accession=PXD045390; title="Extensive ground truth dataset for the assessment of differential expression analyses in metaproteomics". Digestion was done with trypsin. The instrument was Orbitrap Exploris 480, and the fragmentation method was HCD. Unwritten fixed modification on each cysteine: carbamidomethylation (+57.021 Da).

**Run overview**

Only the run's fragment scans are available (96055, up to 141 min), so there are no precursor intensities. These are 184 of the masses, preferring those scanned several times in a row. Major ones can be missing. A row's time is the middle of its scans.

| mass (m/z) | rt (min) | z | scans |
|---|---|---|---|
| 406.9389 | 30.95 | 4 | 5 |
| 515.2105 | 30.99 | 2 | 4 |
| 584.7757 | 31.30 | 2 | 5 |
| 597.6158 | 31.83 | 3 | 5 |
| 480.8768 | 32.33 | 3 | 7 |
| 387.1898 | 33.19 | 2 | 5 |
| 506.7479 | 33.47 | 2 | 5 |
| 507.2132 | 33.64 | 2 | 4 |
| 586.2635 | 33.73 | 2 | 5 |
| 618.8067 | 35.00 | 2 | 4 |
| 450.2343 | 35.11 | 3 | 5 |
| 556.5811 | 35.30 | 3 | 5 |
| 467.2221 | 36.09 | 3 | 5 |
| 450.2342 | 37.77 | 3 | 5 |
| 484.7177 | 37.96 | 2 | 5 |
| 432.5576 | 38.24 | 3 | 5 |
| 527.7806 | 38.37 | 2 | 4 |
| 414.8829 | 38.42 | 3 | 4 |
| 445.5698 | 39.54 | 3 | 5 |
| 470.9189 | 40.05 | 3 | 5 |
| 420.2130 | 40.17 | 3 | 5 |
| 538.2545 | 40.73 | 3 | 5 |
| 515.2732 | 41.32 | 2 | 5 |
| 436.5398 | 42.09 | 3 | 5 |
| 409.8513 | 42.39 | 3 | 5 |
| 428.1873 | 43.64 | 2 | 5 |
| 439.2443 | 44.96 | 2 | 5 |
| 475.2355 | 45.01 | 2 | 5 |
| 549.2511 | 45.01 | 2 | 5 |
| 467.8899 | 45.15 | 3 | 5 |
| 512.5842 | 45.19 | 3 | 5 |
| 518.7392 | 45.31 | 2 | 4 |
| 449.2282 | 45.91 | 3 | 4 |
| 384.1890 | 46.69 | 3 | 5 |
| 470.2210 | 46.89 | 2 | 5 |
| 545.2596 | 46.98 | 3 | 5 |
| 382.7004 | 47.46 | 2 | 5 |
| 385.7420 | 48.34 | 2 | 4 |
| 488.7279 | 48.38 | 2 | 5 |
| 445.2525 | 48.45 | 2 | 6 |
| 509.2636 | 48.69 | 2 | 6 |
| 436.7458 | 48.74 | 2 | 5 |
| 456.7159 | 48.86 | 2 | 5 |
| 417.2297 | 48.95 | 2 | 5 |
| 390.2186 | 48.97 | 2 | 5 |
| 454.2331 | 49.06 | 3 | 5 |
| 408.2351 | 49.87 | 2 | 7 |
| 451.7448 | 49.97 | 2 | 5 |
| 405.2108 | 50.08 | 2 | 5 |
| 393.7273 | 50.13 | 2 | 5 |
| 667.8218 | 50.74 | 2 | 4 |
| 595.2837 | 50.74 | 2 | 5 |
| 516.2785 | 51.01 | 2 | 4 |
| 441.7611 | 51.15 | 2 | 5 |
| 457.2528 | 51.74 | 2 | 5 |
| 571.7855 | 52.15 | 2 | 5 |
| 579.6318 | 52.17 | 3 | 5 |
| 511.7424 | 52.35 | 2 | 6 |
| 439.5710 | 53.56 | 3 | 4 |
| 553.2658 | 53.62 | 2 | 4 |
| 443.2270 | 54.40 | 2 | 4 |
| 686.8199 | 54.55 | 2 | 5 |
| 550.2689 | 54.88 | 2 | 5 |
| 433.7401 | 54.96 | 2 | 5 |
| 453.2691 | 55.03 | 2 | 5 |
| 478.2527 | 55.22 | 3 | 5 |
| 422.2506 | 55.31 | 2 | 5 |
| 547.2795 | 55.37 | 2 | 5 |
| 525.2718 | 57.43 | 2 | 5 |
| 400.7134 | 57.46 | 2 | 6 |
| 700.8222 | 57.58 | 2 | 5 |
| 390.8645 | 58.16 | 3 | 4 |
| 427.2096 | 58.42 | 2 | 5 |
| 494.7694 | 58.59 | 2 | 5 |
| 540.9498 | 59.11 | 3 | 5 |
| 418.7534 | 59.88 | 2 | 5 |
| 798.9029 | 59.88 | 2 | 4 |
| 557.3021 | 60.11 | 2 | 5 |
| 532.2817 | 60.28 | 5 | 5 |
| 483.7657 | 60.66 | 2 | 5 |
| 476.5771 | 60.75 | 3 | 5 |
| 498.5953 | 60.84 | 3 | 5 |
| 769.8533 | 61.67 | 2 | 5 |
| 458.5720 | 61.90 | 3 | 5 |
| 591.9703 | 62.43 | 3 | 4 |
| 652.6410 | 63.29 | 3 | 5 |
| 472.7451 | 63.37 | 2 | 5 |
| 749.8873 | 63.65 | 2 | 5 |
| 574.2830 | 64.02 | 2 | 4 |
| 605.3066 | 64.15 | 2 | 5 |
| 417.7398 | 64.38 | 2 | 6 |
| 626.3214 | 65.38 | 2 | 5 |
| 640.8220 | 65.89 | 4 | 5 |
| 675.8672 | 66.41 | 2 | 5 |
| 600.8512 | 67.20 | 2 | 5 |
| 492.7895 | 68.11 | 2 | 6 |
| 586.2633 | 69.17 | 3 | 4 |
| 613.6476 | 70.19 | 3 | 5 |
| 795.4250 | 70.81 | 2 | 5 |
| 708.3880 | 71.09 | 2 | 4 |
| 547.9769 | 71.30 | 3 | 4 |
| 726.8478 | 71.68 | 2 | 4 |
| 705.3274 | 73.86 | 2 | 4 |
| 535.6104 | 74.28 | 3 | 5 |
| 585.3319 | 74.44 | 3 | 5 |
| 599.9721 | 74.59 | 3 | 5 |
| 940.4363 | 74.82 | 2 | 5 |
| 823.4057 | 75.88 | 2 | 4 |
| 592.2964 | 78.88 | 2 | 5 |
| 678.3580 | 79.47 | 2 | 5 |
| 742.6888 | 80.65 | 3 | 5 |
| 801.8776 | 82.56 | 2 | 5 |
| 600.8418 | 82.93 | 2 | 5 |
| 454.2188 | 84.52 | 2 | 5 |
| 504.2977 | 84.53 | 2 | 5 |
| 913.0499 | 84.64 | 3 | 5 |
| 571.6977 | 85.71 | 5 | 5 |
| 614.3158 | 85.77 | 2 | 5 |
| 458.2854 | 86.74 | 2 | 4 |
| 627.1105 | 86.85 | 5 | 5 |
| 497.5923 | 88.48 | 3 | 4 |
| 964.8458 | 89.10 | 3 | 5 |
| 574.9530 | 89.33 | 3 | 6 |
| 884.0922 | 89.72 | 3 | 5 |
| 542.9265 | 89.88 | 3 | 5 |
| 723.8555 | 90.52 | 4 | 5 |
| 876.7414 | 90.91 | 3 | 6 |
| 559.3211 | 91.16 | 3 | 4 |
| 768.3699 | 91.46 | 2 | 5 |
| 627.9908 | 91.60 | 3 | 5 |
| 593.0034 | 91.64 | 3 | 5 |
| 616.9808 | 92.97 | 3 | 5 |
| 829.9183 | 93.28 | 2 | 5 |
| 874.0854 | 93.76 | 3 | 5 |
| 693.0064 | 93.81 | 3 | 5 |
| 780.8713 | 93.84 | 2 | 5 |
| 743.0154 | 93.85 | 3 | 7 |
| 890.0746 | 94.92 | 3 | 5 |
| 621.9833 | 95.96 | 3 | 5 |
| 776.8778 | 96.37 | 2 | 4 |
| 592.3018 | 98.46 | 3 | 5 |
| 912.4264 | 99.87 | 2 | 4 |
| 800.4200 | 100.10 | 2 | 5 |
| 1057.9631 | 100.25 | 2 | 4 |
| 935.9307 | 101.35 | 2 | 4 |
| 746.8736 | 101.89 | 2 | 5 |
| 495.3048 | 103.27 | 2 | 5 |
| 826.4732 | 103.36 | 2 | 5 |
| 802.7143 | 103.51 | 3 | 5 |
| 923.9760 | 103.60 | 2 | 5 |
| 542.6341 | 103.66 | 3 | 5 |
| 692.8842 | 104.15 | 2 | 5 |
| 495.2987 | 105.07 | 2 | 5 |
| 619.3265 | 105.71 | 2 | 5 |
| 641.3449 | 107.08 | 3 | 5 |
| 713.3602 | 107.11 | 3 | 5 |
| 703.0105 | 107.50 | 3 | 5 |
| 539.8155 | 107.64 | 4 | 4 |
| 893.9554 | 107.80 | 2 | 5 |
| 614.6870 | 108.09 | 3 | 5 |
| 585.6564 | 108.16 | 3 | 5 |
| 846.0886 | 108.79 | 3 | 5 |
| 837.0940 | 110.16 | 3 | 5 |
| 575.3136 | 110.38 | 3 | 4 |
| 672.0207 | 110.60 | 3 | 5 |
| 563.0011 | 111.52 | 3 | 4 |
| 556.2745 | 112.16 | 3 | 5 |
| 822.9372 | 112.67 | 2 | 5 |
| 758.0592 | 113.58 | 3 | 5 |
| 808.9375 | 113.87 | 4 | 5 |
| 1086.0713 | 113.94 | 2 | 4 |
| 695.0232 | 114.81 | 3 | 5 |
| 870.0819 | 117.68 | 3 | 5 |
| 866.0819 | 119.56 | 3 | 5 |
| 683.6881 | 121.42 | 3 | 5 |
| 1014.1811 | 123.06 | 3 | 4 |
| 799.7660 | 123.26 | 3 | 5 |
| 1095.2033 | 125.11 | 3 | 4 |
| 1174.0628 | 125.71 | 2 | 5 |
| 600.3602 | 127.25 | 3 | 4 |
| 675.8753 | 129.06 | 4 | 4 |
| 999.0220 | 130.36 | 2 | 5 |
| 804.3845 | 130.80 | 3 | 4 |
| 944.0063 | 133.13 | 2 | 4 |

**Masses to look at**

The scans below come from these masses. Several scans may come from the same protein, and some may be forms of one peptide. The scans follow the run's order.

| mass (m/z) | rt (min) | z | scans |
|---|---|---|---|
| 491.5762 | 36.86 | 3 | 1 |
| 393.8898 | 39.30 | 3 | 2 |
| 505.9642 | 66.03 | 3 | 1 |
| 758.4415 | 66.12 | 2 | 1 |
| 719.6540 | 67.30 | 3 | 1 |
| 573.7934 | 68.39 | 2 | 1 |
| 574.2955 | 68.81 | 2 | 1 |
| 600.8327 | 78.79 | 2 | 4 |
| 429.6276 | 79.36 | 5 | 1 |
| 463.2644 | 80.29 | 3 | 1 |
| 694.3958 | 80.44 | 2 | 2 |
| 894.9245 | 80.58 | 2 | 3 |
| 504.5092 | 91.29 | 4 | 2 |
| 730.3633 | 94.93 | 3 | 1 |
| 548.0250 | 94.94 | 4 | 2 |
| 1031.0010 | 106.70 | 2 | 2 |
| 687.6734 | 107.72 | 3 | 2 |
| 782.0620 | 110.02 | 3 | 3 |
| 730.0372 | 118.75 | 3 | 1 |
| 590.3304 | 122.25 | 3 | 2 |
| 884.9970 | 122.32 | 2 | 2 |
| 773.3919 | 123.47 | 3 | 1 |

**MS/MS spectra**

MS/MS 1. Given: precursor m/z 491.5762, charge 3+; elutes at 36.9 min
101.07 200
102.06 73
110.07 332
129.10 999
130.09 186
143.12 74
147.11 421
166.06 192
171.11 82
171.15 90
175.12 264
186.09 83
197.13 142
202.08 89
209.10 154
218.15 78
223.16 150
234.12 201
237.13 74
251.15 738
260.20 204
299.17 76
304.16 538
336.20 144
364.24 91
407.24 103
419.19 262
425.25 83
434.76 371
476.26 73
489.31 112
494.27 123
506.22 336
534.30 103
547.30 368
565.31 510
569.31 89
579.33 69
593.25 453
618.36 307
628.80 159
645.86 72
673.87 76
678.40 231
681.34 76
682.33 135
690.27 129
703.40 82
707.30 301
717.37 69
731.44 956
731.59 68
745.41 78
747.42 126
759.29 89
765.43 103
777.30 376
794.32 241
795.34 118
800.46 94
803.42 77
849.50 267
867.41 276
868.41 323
First choice: not identified

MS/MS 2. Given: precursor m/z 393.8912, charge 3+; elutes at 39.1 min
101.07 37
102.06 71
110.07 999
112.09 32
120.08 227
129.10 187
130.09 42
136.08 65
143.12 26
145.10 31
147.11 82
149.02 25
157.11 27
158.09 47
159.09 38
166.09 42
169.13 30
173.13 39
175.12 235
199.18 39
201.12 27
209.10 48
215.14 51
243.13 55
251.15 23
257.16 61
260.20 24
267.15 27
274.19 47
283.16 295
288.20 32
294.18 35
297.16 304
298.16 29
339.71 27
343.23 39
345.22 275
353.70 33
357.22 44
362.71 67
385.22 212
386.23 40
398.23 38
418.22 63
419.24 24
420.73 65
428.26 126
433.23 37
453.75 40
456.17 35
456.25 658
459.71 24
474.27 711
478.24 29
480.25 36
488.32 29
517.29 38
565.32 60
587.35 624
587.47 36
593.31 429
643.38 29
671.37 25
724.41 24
First choice: RVEAHLEAVR - 0.99
Explained peaks: 175.12 -> y1 +R | 274.19 -> y2 +V | 345.22 -> y3 +A | 474.27 -> y4 +E | 587.35 -> y5 +L | 294.18 -> y5^2 | 724.41 -> y6 +H | 362.71 -> y6^2 | 398.23 -> y7^2 +A | 385.22 -> b3 +RVE | 456.25 -> b4 +A | 593.31 -> b5 +H | 297.16 -> b5^2 | 353.70 -> b6^2 +L | 418.22 -> b7^2 +E | 453.75 -> b8^2 +A | 157.11 -> y1-18 | 158.09 -> y1-17 | 257.16 -> y2-17 | 120.08 -> b2-17^2 | 357.22 -> a3 | 428.26 -> a4 | 565.32 -> a5 | 209.10 -> internal AH | 215.14 -> internal LE-28 | 243.13 -> internal LE | 251.15 -> internal HL | 102.06 -> immonium E | 110.07 -> immonium H | 112.09 -> immonium R-17

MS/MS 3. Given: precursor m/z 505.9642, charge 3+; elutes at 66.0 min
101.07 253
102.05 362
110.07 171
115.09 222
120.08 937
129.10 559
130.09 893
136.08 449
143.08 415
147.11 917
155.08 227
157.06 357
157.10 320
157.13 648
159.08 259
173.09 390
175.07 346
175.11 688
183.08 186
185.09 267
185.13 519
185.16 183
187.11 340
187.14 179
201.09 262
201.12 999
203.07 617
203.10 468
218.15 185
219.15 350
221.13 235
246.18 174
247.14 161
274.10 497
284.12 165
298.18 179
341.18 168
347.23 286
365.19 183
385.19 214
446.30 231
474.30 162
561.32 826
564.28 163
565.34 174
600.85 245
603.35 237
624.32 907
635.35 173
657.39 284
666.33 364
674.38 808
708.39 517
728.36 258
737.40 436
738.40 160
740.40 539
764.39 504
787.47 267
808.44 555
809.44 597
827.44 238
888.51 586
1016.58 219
First choice: TTLALQTIAEAQKK - 0.99
Explained peaks: 147.11 -> y1 +K | 474.30 -> y4 +AQK | 603.35 -> y5 +E | 674.38 -> y6 +A | 787.47 -> y7 +I | 888.51 -> y8 +T | 1016.58 -> y9 +Q | 565.34 -> y10^2 +L | 600.85 -> y11^2 +A | 657.39 -> y12^2 +L | 203.10 -> b2 +TT | 129.10 -> y1-18 | 130.09 -> y1-17 | 185.09 -> b2-18 | 298.18 -> b3-18 | 175.11 -> a2 | 101.07 -> immonium Q | 102.05 -> immonium E
Probable second peptide in the scan: EATFDVTVK/2 at m/z 505.26, with 201.09 -> b2 | 246.18 -> y2 | 347.23 -> y3 | 446.30 -> y4 | 561.32 -> y5 | 708.39 -> y6 | 809.44 -> y7

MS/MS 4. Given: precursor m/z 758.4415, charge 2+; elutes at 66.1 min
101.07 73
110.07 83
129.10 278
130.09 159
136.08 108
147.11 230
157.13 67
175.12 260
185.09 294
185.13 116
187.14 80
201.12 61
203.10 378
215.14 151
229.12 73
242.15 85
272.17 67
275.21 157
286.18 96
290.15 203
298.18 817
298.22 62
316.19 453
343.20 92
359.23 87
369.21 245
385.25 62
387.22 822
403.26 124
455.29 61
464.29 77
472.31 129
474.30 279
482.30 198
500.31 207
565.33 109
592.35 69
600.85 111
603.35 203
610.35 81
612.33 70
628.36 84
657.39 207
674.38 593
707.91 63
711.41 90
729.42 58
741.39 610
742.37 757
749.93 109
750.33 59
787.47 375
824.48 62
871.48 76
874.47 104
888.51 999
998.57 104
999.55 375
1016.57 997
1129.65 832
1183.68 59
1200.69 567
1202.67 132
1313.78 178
Same neutral mass as scan 3, in a different charge state and at about the same time. Recurring here: scan 3's y5, y6, y7, y8, y9, y10^2, y11^2 and y12^2.
First choice: TTLALQTIAEAQKK - 0.99
Explained peaks: 147.11 -> y1 +K | 275.21 -> y2 +K | 403.26 -> y3 +Q | 474.30 -> y4 +A | 603.35 -> y5 +E | 674.38 -> y6 +A | 787.47 -> y7 +I | 888.51 -> y8 +T | 1016.57 -> y9 +Q | 1129.65 -> y10 +L | 565.33 -> y10^2 | 1200.69 -> y11 +A | 600.85 -> y11^2 | 1313.78 -> y12 +L | 657.39 -> y12^2 | 707.91 -> y13^2 +T | 203.10 -> b2 +TT | 316.19 -> b3 +L | 387.22 -> b4 +A | 500.31 -> b5 +L | 729.42 -> b7 +QT | 129.10 -> y1-18 | 130.09 -> y1-17 | 385.25 -> y3-18 | 871.48 -> y8-17 | 998.57 -> y9-18 | 999.55 -> y9-17 | 185.09 -> b2-18 | 298.18 -> b3-18 | 369.21 -> b4-18 | 482.30 -> b5-18 | 610.35 -> b6-18 | 711.41 -> b7-18 | 824.48 -> b8-18 | 359.23 -> a4 | 472.31 -> a5 | 749.93 -> parent-17^2 | 157.13 -> internal LA-28 | 185.13 -> internal LA | 187.14 -> internal TL-28 | 215.14 -> internal TL | 242.15 -> internal LQ | 286.18 -> internal TLA | 343.20 -> internal LQT | 101.07 -> immonium Q

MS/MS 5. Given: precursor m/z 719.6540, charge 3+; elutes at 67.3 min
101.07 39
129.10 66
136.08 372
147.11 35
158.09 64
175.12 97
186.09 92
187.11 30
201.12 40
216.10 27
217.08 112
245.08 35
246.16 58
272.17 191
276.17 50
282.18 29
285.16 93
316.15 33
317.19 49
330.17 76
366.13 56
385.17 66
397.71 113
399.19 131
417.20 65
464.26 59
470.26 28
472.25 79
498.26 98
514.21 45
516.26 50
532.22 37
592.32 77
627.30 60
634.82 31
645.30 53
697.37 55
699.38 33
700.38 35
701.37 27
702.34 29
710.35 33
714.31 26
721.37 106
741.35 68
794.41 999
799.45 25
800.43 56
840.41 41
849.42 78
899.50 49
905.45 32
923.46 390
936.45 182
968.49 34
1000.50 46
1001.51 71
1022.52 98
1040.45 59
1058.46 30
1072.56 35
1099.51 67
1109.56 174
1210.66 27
First choice: NAVQDADADGTYSQEQFAAR - 0.99
Explained peaks: 175.12 -> y1 +R | 246.16 -> y2 +A | 317.19 -> y3 +A | 464.26 -> y4 +F | 592.32 -> y5 +Q | 721.37 -> y6 +E | 849.42 -> y7 +Q | 936.45 -> y8 +S | 1099.51 -> y9 +Y | 186.09 -> b2 +NA | 285.16 -> b3 +V | 714.31 -> b7 | 158.09 -> a2 | 101.07 -> immonium Q | 136.08 -> immonium Y
Probable second peptide in the scan: TDISVEPPQPEAR/2 at m/z 719.86, with 217.08 -> b2 | 330.17 -> b3 | 417.20 -> b4 | 472.25 -> y4 | 516.26 -> b5 | 645.30 -> b6 | 794.41 -> y7 | 923.46 -> y8 | 1022.52 -> y9 | 1109.56 -> y10

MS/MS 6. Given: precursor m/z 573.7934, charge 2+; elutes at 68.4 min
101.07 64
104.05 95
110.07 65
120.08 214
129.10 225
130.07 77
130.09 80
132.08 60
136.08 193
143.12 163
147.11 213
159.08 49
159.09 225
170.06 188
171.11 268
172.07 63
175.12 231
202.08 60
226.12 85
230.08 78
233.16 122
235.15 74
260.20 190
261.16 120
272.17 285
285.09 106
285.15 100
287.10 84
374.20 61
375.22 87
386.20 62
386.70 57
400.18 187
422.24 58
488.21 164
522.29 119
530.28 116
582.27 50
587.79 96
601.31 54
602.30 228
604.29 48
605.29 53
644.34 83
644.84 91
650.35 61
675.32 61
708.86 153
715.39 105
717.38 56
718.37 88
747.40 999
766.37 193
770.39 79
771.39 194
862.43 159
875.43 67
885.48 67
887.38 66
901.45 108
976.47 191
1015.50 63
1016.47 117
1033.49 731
First choice: IGNDPQFDLK - 0.99
Explained peaks: 147.11 -> y1 +K | 260.20 -> y2 +L | 375.22 -> y3 +D | 522.29 -> y4 +F | 650.35 -> y5 +Q | 747.40 -> y6 +P | 862.43 -> y7 +D | 976.47 -> y8 +N | 1033.49 -> y9 +G | 171.11 -> b2 +IG | 285.15 -> b3 +N | 400.18 -> b4 +D | 887.38 -> b8 | 129.10 -> y1-18 | 130.09 -> y1-17 | 1016.47 -> y9-17 | 143.12 -> a2 | 172.07 -> internal GN | 202.08 -> internal ND-28 | 226.12 -> internal PQ | 230.08 -> internal ND | 287.10 -> internal GND | 488.21 -> internal DPQF | 101.07 -> immonium Q | 120.08 -> immonium F

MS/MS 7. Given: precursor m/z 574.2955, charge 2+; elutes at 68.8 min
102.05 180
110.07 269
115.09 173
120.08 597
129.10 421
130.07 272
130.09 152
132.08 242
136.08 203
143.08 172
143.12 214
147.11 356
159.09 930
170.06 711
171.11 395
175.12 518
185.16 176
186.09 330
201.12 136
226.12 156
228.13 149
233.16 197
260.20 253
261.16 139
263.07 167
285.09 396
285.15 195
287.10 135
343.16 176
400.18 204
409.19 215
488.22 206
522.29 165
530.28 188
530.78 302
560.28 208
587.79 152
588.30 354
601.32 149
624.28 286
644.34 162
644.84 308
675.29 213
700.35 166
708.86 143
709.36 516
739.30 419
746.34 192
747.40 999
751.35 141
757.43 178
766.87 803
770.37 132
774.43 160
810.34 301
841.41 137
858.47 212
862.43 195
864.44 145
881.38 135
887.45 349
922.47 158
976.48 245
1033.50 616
First choice: IGNDPQFDLK selected as M+1 - 0.99
Explained peaks: 147.11 -> y1 +K | 260.20 -> y2 +L | 522.29 -> y4 +FD | 747.40 -> y6 +PQ | 862.43 -> y7 +D | 976.48 -> y8 +N | 1033.50 -> y9 +G | 171.11 -> b2 +IG | 285.15 -> b3 +N | 400.18 -> b4 +D | 129.10 -> y1-18 | 130.09 -> y1-17 | 143.12 -> a2 | 287.10 -> internal GND | 488.22 -> internal DPQF | 120.08 -> immonium F

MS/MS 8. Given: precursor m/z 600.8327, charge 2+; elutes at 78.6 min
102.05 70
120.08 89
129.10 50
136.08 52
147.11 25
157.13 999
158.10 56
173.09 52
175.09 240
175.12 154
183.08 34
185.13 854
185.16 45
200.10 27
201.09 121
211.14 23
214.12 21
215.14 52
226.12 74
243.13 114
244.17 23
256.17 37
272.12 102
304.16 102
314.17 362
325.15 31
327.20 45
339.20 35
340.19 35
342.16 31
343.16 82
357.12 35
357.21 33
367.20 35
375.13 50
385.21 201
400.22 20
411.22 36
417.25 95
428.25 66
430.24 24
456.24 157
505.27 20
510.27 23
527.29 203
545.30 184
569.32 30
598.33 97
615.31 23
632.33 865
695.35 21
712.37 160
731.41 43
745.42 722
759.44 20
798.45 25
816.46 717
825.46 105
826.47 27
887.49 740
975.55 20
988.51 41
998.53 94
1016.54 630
First choice: ALEAALSQIER - 0.99
Explained peaks: 175.12 -> y1 +R | 304.16 -> y2 +E | 417.25 -> y3 +I | 545.30 -> y4 +Q | 632.33 -> y5 +S | 745.42 -> y6 +L | 816.46 -> y7 +A | 887.49 -> y8 +A | 1016.54 -> y9 +E | 185.13 -> b2 +AL | 314.17 -> b3 +E | 385.21 -> b4 +A | 456.24 -> b5 +A | 400.22 -> y3-17 | 527.29 -> y4-18 | 615.31 -> y5-17 | 998.53 -> y9-18 | 367.20 -> b4-18 | 157.13 -> a2 | 357.21 -> a4 | 428.25 -> a5 | 173.09 -> internal EA-28 | 183.08 -> internal EA-18 | 201.09 -> internal EA | 215.14 -> internal LE-28 | 243.13 -> internal LE | 256.17 -> internal AAL | 272.12 -> internal EAA | 102.05 -> immonium E

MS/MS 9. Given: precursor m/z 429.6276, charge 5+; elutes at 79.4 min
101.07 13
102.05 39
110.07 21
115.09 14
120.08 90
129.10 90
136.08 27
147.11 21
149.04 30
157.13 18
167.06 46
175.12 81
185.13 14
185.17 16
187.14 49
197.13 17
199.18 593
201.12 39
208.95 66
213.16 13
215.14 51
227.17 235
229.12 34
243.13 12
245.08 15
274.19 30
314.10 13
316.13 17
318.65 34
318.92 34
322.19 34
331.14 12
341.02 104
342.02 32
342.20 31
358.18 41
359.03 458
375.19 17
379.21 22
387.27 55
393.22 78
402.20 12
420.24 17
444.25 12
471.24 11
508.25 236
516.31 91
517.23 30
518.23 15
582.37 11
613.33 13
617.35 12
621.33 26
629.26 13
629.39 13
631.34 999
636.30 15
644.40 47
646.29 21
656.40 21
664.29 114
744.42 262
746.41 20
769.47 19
First choice: DTDPAELAAAHLDQLHGLKK selected as M+1 - 0.30; else another sequence or form - 0.70
Explained peaks: 147.11 -> y1 +K | 582.37 -> y5 | 444.25 -> y12^3 | 129.10 -> y1-18 | 314.10 -> b3-18 | 101.07 -> immonium Q | 102.05 -> immonium E | 110.07 -> immonium H

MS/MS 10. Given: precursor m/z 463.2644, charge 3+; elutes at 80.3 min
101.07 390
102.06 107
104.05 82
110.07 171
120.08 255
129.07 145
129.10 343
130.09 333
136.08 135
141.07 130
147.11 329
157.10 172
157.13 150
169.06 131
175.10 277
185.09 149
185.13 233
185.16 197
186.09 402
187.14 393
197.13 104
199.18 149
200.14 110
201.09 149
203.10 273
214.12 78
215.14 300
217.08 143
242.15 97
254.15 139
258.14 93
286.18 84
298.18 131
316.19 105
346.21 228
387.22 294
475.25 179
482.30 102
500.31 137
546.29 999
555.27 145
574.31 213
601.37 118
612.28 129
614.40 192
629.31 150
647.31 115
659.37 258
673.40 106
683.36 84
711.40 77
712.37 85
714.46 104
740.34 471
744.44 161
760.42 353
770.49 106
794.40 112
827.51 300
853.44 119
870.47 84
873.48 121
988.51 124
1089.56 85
Compared with scan 4, the neutral mass is about 128.10 Da lighter. Shared peaks include scan 4's b2, b3, b4, b5 and y1. Moved by the same mass: scan 4's y4 to 346.21 (y3 here), y5 to 475.25 (y4 here), y6 to 546.29 (y5 here), y7 to 659.37 (y6 here), y8 to 760.42 (y7 here).
First choice: TTLALQTIAEAQK - 0.99
Explained peaks: 147.11 -> y1 +K | 346.21 -> y3 +AQ | 475.25 -> y4 +E | 546.29 -> y5 +A | 659.37 -> y6 +I | 760.42 -> y7 +T | 203.10 -> b2 +TT | 316.19 -> b3 +L | 387.22 -> b4 +A | 500.31 -> b5 +L | 129.10 -> y1-18 | 130.09 -> y1-17 | 258.14 -> y2-17 | 870.47 -> y8-18 | 185.09 -> b2-18 | 298.18 -> b3-18 | 482.30 -> b5-18 | 711.40 -> b7-18 | 175.10 -> a2 | 286.18 -> internal TLA | 101.07 -> immonium Q | 102.06 -> immonium E
Probable second peptide in the scan: ANLTDEAYHLIK/3 at m/z 463.24, with 186.09 -> b2 | 673.40 -> y5 | 744.44 -> y6 | 873.48 -> y7 | 988.51 -> y8 | 1089.56 -> y9

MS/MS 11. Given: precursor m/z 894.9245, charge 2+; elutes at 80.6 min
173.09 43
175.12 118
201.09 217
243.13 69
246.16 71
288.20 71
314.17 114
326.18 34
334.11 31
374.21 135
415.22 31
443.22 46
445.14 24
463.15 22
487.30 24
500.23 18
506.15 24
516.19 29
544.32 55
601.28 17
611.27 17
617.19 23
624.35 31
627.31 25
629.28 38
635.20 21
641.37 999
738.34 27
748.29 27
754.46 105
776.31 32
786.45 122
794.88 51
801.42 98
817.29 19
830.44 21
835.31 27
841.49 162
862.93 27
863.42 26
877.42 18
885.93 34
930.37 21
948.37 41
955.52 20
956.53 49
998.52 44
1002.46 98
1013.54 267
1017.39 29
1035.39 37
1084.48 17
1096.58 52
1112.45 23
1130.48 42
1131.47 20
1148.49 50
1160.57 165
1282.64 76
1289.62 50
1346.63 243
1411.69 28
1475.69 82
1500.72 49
First choice: AEIEGEM[+15.9949]GDSLPGLQAR - 0.99
Explained peaks: 175.12 -> y1 +R | 246.16 -> y2 +A | 374.21 -> y3 +Q | 487.30 -> y4 +L | 544.32 -> y5 +G | 641.37 -> y6 +P | 754.46 -> y7 +L | 841.49 -> y8 +S | 1013.54 -> y10 +GD | 1160.57 -> y11 +M[+15.9949] | 1289.62 -> y12 +E | 1346.63 -> y13 +G | 1475.69 -> y14 +E | 738.34 -> y14^2 | 794.88 -> y15^2 +I | 201.09 -> b2 +AE | 314.17 -> b3 +I | 443.22 -> b4 +E | 500.23 -> b5 +G | 629.28 -> b6 +E | 776.31 -> b7 +M[+15.9949] | 1035.39 -> b10 +GDS | 1148.49 -> b11 +L | 624.35 -> y6-17 | 1096.58 -> y11-64 | 1282.64 -> y13-64 | 1411.69 -> y14-64 | 611.27 -> b6-18 | 1017.39 -> b10-18 | 1084.48 -> b11-64 | 173.09 -> a2 | 415.22 -> a4 | 601.28 -> a6 | 862.93 -> parent-64^2 | 243.13 -> internal EI | 334.11 -> internal GEM[+15.9949] | 463.15 -> internal EGEM[+15.9949]

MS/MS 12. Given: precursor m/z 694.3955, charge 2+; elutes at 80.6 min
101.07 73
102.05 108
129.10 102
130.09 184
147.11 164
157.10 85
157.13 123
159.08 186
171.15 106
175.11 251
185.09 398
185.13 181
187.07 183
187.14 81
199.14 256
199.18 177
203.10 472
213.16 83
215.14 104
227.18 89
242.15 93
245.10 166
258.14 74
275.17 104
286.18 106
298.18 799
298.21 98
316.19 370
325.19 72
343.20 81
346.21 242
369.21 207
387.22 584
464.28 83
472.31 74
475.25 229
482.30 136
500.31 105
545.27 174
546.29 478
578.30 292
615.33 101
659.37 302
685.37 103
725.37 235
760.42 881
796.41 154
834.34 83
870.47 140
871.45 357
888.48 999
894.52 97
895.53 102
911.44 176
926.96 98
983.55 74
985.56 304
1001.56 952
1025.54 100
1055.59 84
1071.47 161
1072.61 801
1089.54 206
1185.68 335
Same neutral mass as scan 10, at another charge and at about the same time. Recurring here: scan 10's b4, b5, y1, y3, y4, y5, y6 and y7.
First choice: TTLALQTIAEAQK - 0.99
Explained peaks: 147.11 -> y1 +K | 275.17 -> y2 +Q | 346.21 -> y3 +A | 475.25 -> y4 +E | 546.29 -> y5 +A | 659.37 -> y6 +I | 760.42 -> y7 +T | 888.48 -> y8 +Q | 1001.56 -> y9 +L | 1072.61 -> y10 +A | 1185.68 -> y11 +L | 203.10 -> b2 +TT | 316.19 -> b3 +L | 387.22 -> b4 +A | 500.31 -> b5 +L | 129.10 -> y1-18 | 130.09 -> y1-17 | 258.14 -> y2-17 | 870.47 -> y8-18 | 871.45 -> y8-17 | 983.55 -> y9-18 | 185.09 -> b2-18 | 298.18 -> b3-18 | 369.21 -> b4-18 | 482.30 -> b5-18 | 895.53 -> b9-18 | 175.11 -> a2 | 472.31 -> a5 | 157.13 -> internal LA-28 | 185.13 -> internal LA | 187.14 -> internal TL-28 | 215.14 -> internal TL | 242.15 -> internal LQ | 286.18 -> internal TLA | 298.21 -> internal LAL | 325.19 -> internal LQT-18 | 343.20 -> internal LQT | 101.07 -> immonium Q | 102.05 -> immonium E
Probable second peptide in the scan: DAECDAFGFQAR/2 at m/z 693.79, with 187.07 -> b2 | 578.30 -> y5 | 725.37 -> y6 | 796.41 -> y7 | 911.44 -> y8 | 1071.47 -> y9

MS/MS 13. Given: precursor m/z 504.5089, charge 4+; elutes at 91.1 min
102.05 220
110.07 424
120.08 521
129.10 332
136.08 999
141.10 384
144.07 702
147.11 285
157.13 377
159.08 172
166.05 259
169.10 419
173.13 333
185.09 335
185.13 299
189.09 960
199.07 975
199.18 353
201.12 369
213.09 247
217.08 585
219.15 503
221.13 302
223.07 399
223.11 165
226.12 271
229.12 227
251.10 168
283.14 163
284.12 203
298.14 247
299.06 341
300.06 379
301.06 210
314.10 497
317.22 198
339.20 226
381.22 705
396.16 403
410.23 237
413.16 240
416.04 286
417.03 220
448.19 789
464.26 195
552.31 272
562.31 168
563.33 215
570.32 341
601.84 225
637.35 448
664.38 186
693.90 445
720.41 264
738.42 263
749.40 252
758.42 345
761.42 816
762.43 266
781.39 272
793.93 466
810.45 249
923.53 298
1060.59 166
First choice: DTDPAELAAAHLDQLHGLK - 0.99
Explained peaks: 147.11 -> y1 +K | 317.22 -> y3 +GL | 810.45 -> y7 | 923.53 -> y8 +L | 1060.59 -> y9 +H | 601.84 -> y11^2 +AA | 637.35 -> y12^2 +A | 693.90 -> y13^2 +L | 758.42 -> y14^2 +E | 793.93 -> y15^2 +A | 217.08 -> b2 +DT | 781.39 -> b15^2 | 129.10 -> y1-18 | 749.40 -> y14-18^2 | 199.07 -> b2-18 | 314.10 -> b3-18 | 189.09 -> a2 | 284.12 -> internal DPA | 298.14 -> internal PAE | 102.05 -> immonium E | 110.07 -> immonium H

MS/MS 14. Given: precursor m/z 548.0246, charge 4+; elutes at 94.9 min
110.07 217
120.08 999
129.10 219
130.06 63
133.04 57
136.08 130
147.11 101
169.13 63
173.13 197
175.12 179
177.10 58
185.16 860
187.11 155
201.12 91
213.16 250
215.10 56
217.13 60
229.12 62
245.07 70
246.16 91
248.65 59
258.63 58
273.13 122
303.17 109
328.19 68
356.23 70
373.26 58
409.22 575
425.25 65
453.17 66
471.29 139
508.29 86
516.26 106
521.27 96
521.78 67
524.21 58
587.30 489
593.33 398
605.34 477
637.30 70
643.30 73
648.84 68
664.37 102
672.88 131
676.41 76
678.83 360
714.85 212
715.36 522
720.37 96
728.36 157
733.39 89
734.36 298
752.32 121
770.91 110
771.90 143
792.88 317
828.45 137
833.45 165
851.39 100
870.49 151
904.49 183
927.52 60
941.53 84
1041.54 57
First choice: KGGICAFVDAEHALDPVYAR - 0.99
Explained peaks: 175.12 -> y1 +R | 246.16 -> y2 +A | 409.22 -> y3 +Y | 508.29 -> y4 +V | 605.34 -> y5 +P | 303.17 -> y5^2 | 720.37 -> y6 +D | 904.49 -> y8 +AL | 1041.54 -> y9 +H | 521.27 -> y9^2 | 728.36 -> y13^2 | 356.23 -> b4 | 516.26 -> b5 +C | 258.63 -> b5^2 | 587.30 -> b6 +A | 734.36 -> b7 +F | 643.30 -> b12^2 | 678.83 -> b13^2 +A | 792.88 -> b15^2 +LD | 187.11 -> internal VD-28 | 201.12 -> internal LD-28 | 215.10 -> internal VD | 229.12 -> internal LD | 110.07 -> immonium H | 120.08 -> immonium F | 133.04 -> immonium C(cam) | 136.08 -> immonium Y
Probable second peptide in the scan: VLDEPFAGHAVLFAR/3 at m/z 547.96, with 213.16 -> b2 | 328.19 -> b3 | 676.41 -> y6 | 870.49 -> y8 | 941.53 -> y9

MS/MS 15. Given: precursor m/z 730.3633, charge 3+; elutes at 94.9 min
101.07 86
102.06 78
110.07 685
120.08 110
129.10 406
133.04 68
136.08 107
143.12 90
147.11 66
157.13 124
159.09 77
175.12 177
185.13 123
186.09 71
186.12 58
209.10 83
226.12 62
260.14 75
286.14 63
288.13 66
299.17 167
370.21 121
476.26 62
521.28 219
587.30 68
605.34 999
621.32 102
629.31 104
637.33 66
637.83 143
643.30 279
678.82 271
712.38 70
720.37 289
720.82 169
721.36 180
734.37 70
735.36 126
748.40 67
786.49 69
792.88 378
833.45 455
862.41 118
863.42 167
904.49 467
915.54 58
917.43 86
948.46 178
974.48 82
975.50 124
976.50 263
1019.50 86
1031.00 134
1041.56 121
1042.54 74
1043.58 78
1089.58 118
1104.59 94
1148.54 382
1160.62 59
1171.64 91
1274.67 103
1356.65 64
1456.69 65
Same neutral mass as scan 14, in a different charge state and at about the same time. The peaks in common include scan 14's b13^2, b15^2, y1, y5, y6, y8, y9 and y9^2.
First choice: KGGICAFVDAEHALDPVYAR - 0.99
Explained peaks: 175.12 -> y1 +R | 605.34 -> y5 | 720.37 -> y6 +D | 833.45 -> y7 +L | 904.49 -> y8 +A | 1041.56 -> y9 +H | 521.28 -> y9^2 | 621.32 -> y11^2 +AE | 917.43 -> y16^2 | 1031.00 -> y19^2 +GGI | 186.12 -> b2 +KG | 587.30 -> b6 | 734.37 -> b7 +F | 948.46 -> b9 +VD | 1019.50 -> b10 +A | 1148.54 -> b11 +E | 643.30 -> b12^2 +H | 1356.65 -> b13 +A | 678.82 -> b13^2 | 735.36 -> b14^2 +L | 792.88 -> b15^2 +D | 226.12 -> b3-17 | 157.13 -> internal AL-28 | 185.13 -> internal AL | 209.10 -> internal HA | 286.14 -> internal VDA | 102.06 -> immonium E | 110.07 -> immonium H | 120.08 -> immonium F | 133.04 -> immonium C(cam) | 136.08 -> immonium Y

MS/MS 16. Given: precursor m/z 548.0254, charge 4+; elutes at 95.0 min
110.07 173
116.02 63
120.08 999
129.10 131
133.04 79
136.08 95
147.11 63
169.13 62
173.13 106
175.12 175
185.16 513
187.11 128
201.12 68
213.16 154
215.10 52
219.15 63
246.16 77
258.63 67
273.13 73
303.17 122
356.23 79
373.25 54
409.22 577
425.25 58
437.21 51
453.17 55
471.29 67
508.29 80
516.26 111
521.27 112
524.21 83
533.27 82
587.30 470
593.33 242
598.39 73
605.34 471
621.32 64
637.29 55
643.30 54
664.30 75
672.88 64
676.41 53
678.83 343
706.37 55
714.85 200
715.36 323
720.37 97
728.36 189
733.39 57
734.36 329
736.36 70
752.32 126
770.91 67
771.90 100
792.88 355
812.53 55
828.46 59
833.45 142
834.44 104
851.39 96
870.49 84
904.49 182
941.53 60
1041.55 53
The same precursor as scan 14 and at about the same time. Shared peaks include scan 14's y4, y5, y5^2, y6, y8, y9, y9^2 and y13^2.
First choice: KGGICAFVDAEHALDPVYAR - 0.99
Explained peaks: 175.12 -> y1 +R | 246.16 -> y2 +A | 409.22 -> y3 +Y | 508.29 -> y4 +V | 605.34 -> y5 +P | 303.17 -> y5^2 | 720.37 -> y6 +D | 904.49 -> y8 +AL | 1041.55 -> y9 +H | 521.27 -> y9^2 | 621.32 -> y11^2 +AE | 728.36 -> y13^2 +VD | 356.23 -> b4 | 516.26 -> b5 +C | 258.63 -> b5^2 | 587.30 -> b6 +A | 734.36 -> b7 +F | 643.30 -> b12^2 | 678.83 -> b13^2 +A | 792.88 -> b15^2 +LD | 706.37 -> a7 | 187.11 -> internal VD-28 | 215.10 -> internal VD | 437.21 -> internal HALD | 453.17 -> internal DAEH | 110.07 -> immonium H | 120.08 -> immonium F | 133.04 -> immonium C(cam) | 136.08 -> immonium Y

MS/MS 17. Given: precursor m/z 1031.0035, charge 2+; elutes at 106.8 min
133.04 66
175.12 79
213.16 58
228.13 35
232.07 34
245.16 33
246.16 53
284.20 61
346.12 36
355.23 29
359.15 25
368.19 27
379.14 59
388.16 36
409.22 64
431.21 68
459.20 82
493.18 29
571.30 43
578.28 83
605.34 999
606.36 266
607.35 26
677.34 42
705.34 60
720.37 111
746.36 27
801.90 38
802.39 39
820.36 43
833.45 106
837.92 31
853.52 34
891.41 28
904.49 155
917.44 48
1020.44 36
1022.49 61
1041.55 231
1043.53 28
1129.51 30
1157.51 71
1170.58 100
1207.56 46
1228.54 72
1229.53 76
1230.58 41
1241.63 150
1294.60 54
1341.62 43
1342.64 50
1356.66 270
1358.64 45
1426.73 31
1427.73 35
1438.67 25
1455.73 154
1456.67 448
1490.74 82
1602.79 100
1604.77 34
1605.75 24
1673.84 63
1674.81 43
Compared with scan 15, the neutral mass is about 128.08 Da lighter. Shared peaks include scan 15's y1, y5, y6, y7, y8, y9 and y16^2. Moved by the same mass: scan 15's b10 to 891.41 (b9 here), b11 to 1020.44 (b10 here).
First choice: GGICAFVDAEHALDPVYAR - 0.90
Explained peaks: 175.12 -> y1 +R | 246.16 -> y2 +A | 409.22 -> y3 +Y | 605.34 -> y5 +PV | 720.37 -> y6 +D | 833.45 -> y7 +L | 904.49 -> y8 +A | 1041.55 -> y9 +H | 1170.58 -> y10 +E | 1241.63 -> y11 +A | 1356.66 -> y12 +D | 1455.73 -> y13 +V | 1602.79 -> y14 +F | 801.90 -> y14^2 | 1673.84 -> y15 +A | 917.44 -> y16^2 +C | 228.13 -> b3 +GGI | 388.16 -> b4 +C | 459.20 -> b5 +A | 705.34 -> b7 +FV | 820.36 -> b8 +D | 891.41 -> b9 +A | 1020.44 -> b10 +E | 1157.51 -> b11 +H | 1228.54 -> b12 +A | 1341.62 -> b13 +L | 1456.67 -> b14 +D | 431.21 -> a5 | 677.34 -> a7 | 1129.51 -> a11 | 1022.49 -> parent-17^2 | 232.07 -> internal CA | 379.14 -> internal CAF | 133.04 -> immonium C(cam)

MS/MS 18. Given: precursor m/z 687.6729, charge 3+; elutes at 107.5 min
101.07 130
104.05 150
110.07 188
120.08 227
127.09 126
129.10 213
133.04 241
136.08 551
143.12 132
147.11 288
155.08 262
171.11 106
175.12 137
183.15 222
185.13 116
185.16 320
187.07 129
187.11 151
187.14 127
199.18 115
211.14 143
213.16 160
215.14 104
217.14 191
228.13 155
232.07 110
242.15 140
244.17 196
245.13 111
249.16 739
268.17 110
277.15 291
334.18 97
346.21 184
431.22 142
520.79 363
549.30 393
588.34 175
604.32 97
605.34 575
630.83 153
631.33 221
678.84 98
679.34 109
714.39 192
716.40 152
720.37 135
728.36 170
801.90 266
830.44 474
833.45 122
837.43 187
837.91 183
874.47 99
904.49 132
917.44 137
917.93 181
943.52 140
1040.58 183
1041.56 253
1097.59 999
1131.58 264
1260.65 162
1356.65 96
Same neutral mass as scan 17, in a different charge state. Shared peaks include scan 17's y5, y6, y7, y8, y9, y12, y14^2 and y16^2.
First choice: GGICAFVDAEHALDPVYAR - 0.90
Explained peaks: 175.12 -> y1 +R | 605.34 -> y5 | 720.37 -> y6 +D | 833.45 -> y7 +L | 904.49 -> y8 +A | 1041.56 -> y9 +H | 1356.65 -> y12 +DAE | 678.84 -> y12^2 | 728.36 -> y13^2 +V | 801.90 -> y14^2 +F | 837.43 -> y15^2 +A | 917.44 -> y16^2 +C | 228.13 -> b3 +GGI | 334.18 -> internal VYA | 110.07 -> immonium H | 120.08 -> immonium F | 133.04 -> immonium C(cam) | 136.08 -> immonium Y | 679.34 -> y12^2 isotope | 917.93 -> y16^2 isotope

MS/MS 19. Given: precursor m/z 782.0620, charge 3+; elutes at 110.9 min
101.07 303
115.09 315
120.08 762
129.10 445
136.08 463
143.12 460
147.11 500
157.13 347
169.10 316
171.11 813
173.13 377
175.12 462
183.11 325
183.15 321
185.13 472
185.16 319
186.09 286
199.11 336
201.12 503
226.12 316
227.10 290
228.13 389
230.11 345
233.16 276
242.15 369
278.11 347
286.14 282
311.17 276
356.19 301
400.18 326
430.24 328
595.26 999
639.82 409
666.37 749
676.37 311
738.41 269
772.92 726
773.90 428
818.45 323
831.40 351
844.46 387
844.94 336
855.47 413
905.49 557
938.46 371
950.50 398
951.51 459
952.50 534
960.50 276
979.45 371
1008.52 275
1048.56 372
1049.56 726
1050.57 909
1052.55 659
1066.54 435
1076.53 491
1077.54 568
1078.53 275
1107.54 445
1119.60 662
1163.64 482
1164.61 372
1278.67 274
First choice: GLANIEEAGPVSVYLHVPYCR - 0.90
Explained peaks: 175.12 -> y1 +R | 595.26 -> y4 +PYC | 831.40 -> y6 +HV | 1107.54 -> y8 +YL | 773.90 -> y13^2 | 938.46 -> y16^2 +EEA | 171.11 -> b2 +GL | 242.15 -> b3 +A | 356.19 -> b4 +N | 1076.53 -> b20-18^2 | 143.12 -> a2 | 226.12 -> internal AGP | 136.08 -> immonium Y

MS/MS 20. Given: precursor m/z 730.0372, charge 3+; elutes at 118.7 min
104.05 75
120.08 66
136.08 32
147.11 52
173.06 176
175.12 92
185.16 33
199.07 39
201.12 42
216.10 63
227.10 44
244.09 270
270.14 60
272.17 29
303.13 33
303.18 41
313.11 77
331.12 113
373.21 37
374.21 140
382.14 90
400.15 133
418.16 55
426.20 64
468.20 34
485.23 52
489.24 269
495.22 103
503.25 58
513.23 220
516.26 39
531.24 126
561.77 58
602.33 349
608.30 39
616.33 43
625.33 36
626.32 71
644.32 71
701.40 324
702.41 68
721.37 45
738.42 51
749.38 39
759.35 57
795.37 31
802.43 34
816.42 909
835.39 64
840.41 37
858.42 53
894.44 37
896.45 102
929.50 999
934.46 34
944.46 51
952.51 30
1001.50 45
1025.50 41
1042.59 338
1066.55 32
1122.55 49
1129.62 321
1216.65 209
First choice: TPLNQALVDNPEFSSWLEK - 0.90
Explained peaks: 147.11 -> y1 +K | 749.38 -> y6 | 896.45 -> y7 +F | 1025.50 -> y8 +E | 1122.55 -> y9 +P | 561.77 -> y9^2 | 625.33 -> b6 | 738.42 -> b7 +L | 952.51 -> b9 +VD | 1066.55 -> b10 +N | 608.30 -> b6-17 | 120.08 -> immonium F
Probable second peptide in the scan: DGASSLLDVLDAQR/2 at m/z 730.37, with 173.06 -> b2 | 175.12 -> y1 | 244.09 -> b3 | 303.18 -> y2 | 331.12 -> b4 | 374.21 -> y3 | 418.16 -> b5 | 489.24 -> y4 | 531.24 -> b6 | 602.33 -> y5 | 644.32 -> b7 | 701.40 -> y6 | 759.35 -> b8 | 816.42 -> y7 | 858.42 -> b9 | 929.50 -> y8 | 1042.59 -> y9 | 1129.62 -> y10 | 1216.65 -> y11

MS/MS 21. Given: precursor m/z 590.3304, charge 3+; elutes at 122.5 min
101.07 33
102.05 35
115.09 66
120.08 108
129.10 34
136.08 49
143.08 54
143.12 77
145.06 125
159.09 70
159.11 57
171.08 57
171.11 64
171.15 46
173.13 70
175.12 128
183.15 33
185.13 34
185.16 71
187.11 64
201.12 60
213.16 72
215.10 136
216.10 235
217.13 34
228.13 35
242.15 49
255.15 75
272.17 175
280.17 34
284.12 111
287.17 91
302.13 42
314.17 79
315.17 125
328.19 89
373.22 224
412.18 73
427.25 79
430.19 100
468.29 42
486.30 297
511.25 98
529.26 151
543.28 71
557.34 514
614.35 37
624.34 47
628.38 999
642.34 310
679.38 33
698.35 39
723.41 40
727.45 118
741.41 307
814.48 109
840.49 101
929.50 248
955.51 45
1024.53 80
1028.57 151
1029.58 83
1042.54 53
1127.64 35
First choice: SGAVDVLVVDSVAALTPR - 0.99
Explained peaks: 175.12 -> y1 +R | 272.17 -> y2 +P | 373.22 -> y3 +T | 486.30 -> y4 +L | 557.34 -> y5 +A | 628.38 -> y6 +A | 727.45 -> y7 +V | 814.48 -> y8 +S | 929.50 -> y9 +D | 1028.57 -> y10 +V | 1127.64 -> y11 +V | 145.06 -> b2 +SG | 216.10 -> b3 +A | 315.17 -> b4 +V | 430.19 -> b5 +D | 529.26 -> b6 +V | 642.34 -> b7 +L | 741.41 -> b8 +V | 840.49 -> b9 +V | 955.51 -> b10 +D | 1042.54 -> b11 +S | 255.15 -> y2-17 | 468.29 -> y4-18 | 412.18 -> b5-18 | 511.25 -> b6-18 | 624.34 -> b7-18 | 723.41 -> b8-18 | 1024.53 -> b11-18 | 287.17 -> a4 | 614.35 -> a7 | 115.09 -> internal AA-28 | 143.08 -> internal AA | 143.12 -> internal AV-28 | 159.11 -> internal SV-28 | 171.11 -> internal AV | 185.13 -> internal AL | 185.16 -> internal VL-28 | 187.11 -> internal SV | 213.16 -> internal VL | 215.10 -> internal VD | 228.13 -> internal GAV | 242.15 -> internal VAA | 284.12 -> internal VDS-18 | 302.13 -> internal VDS | 314.17 -> internal VDV | 328.19 -> internal DVL | 427.25 -> internal VDVL

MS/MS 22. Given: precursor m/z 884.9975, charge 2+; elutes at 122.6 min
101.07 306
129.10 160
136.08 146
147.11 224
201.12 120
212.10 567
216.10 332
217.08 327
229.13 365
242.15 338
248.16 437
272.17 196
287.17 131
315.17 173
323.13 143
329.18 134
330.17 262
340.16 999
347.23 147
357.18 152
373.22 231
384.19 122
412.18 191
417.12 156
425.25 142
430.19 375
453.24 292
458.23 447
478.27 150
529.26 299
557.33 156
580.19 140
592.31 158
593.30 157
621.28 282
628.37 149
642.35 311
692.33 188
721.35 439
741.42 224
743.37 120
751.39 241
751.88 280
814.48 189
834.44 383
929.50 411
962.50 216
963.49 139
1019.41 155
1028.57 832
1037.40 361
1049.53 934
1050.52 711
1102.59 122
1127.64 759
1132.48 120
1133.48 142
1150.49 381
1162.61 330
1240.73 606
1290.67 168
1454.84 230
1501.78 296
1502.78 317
Same neutral mass as scan 21, in a different charge state and at about the same time. Recurring here: that scan's y2, y3, y5, y6, y8, y9, y10 and y11.
First choice: SGAVDVLVVDSVAALTPR - 0.99
Explained peaks: 272.17 -> y2 +PR | 373.22 -> y3 +T | 557.33 -> y5 +AL | 628.37 -> y6 +A | 814.48 -> y8 +SV | 929.50 -> y9 +D | 1028.57 -> y10 +V | 1127.64 -> y11 +V | 1240.73 -> y12 +L | 1454.84 -> y14 +DV | 216.10 -> b3 +SGA | 315.17 -> b4 +V | 430.19 -> b5 +D | 529.26 -> b6 +V | 642.35 -> b7 +L | 741.42 -> b8 +V | 412.18 -> b5-18 | 287.17 -> a4 | 242.15 -> internal VAA | 329.18 -> internal SVAA
Probable second peptide in the scan: TDLQYADDDIPNQLSQIENMVTK/3 at m/z 884.42, with 147.11 -> y1 | 217.08 -> b2 | 248.16 -> y2 | 330.17 -> b3 | 347.23 -> y3 | 458.23 -> b4 | 478.27 -> y4 | 592.31 -> y5 | 621.28 -> b5 | 692.33 -> b6 | 721.35 -> y6 | 834.44 -> y7 | 962.50 -> y8 | 1037.40 -> b9 | 1049.53 -> y9 | 1150.49 -> b10 | 1162.61 -> y10 | 1290.67 -> y11

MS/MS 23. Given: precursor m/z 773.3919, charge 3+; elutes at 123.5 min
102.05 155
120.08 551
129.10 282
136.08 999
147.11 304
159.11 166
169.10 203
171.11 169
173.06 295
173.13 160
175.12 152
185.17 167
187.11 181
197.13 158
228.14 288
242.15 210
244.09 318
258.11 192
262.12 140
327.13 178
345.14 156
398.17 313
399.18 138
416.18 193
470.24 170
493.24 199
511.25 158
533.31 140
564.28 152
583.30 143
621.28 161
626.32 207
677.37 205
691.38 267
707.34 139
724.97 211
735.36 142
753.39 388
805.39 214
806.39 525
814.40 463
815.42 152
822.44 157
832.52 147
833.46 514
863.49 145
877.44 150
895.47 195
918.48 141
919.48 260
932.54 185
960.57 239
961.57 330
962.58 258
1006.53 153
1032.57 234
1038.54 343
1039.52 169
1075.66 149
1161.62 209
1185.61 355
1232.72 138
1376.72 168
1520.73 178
First choice: DGATAIGLVDGYFGDLPSVWHK - 0.90
Explained peaks: 147.11 -> y1 +K | 1038.54 -> y9 | 1185.61 -> y10 +F | 173.06 -> b2 +DG | 244.09 -> b3 +A | 345.14 -> b4 +T | 416.18 -> b5 +A | 129.10 -> y1-18 | 327.13 -> b4-18 | 398.17 -> b5-18 | 511.25 -> b6-18 | 242.15 -> internal AIG | 470.24 -> internal PSVW | 120.08 -> immonium F | 136.08 -> immonium Y

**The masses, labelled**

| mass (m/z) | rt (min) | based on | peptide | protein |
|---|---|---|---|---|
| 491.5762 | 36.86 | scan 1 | unknown | - |
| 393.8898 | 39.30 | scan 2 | RVEAHLEAVR | Flagellar protein FlgN (Q1MLC0) |
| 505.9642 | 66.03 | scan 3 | TTLALQTIAEAQKK | recA |
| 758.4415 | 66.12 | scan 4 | TTLALQTIAEAQKK | recA |
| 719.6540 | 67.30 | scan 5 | NAVQDADADGTYSQEQFAAR | Flagellar protein FlgN (Q1MLC0) |
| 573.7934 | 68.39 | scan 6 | IGNDPQFDLK | Flagellar protein FlgN (Q1MLC0) |
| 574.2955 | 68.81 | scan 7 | IGNDPQFDLK selected as M+1 | Flagellar protein FlgN (Q1MLC0) |
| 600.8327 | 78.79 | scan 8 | ALEAALSQIER | recA |
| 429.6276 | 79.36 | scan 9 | DTDPAELAAAHLDQLHGLKK selected as M+1 (only a guess) | Flagellar protein FlgN (Q1MLC0), if the peptide is right |
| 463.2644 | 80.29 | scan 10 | TTLALQTIAEAQK | recA |
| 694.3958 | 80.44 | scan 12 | TTLALQTIAEAQK | recA |
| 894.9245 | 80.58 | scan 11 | AEIEGEM[+15.9949]GDSLPGLQAR | recA |
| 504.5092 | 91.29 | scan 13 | DTDPAELAAAHLDQLHGLK | Flagellar protein FlgN (Q1MLC0) |
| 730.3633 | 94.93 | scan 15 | KGGICAFVDAEHALDPVYAR | recA |
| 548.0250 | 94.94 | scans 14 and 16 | KGGICAFVDAEHALDPVYAR | recA |
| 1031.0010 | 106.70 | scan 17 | GGICAFVDAEHALDPVYAR | recA |
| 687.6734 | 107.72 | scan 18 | GGICAFVDAEHALDPVYAR | recA |
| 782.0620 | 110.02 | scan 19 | GLANIEEAGPVSVYLHVPYCR | hemN1 |
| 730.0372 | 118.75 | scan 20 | TPLNQALVDNPEFSSWLEK | gno1 |
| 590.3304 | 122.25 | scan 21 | SGAVDVLVVDSVAALTPR | recA |
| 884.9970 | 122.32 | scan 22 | SGAVDVLVVDSVAALTPR | recA |
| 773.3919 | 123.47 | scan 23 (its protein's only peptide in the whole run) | DGATAIGLVDGYFGDLPSVWHK | Trifolitoxin related protein (Q1M5D2) (rests on one peptide) |

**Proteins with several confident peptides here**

- Scans 2, 5, 6, 7 and 13: 4 peptides of Flagellar protein FlgN (RL0739, Q1MLC0, Rhizobium johnstonii). These scans cover residues 51-60, 79-97, 106-115 and 123-142 of its 144 residues. Scan 9 may belong here too.
- Scans 3, 4, 8, 10, 11, 12, 14, 15, 16, 17, 18, 21 and 22: 7 peptides of Protein RecA (recA, Q1MFZ8, Rhizobium johnstonii). These scans cover residues 19-29, 84-116 and 146-180 of its 364 residues.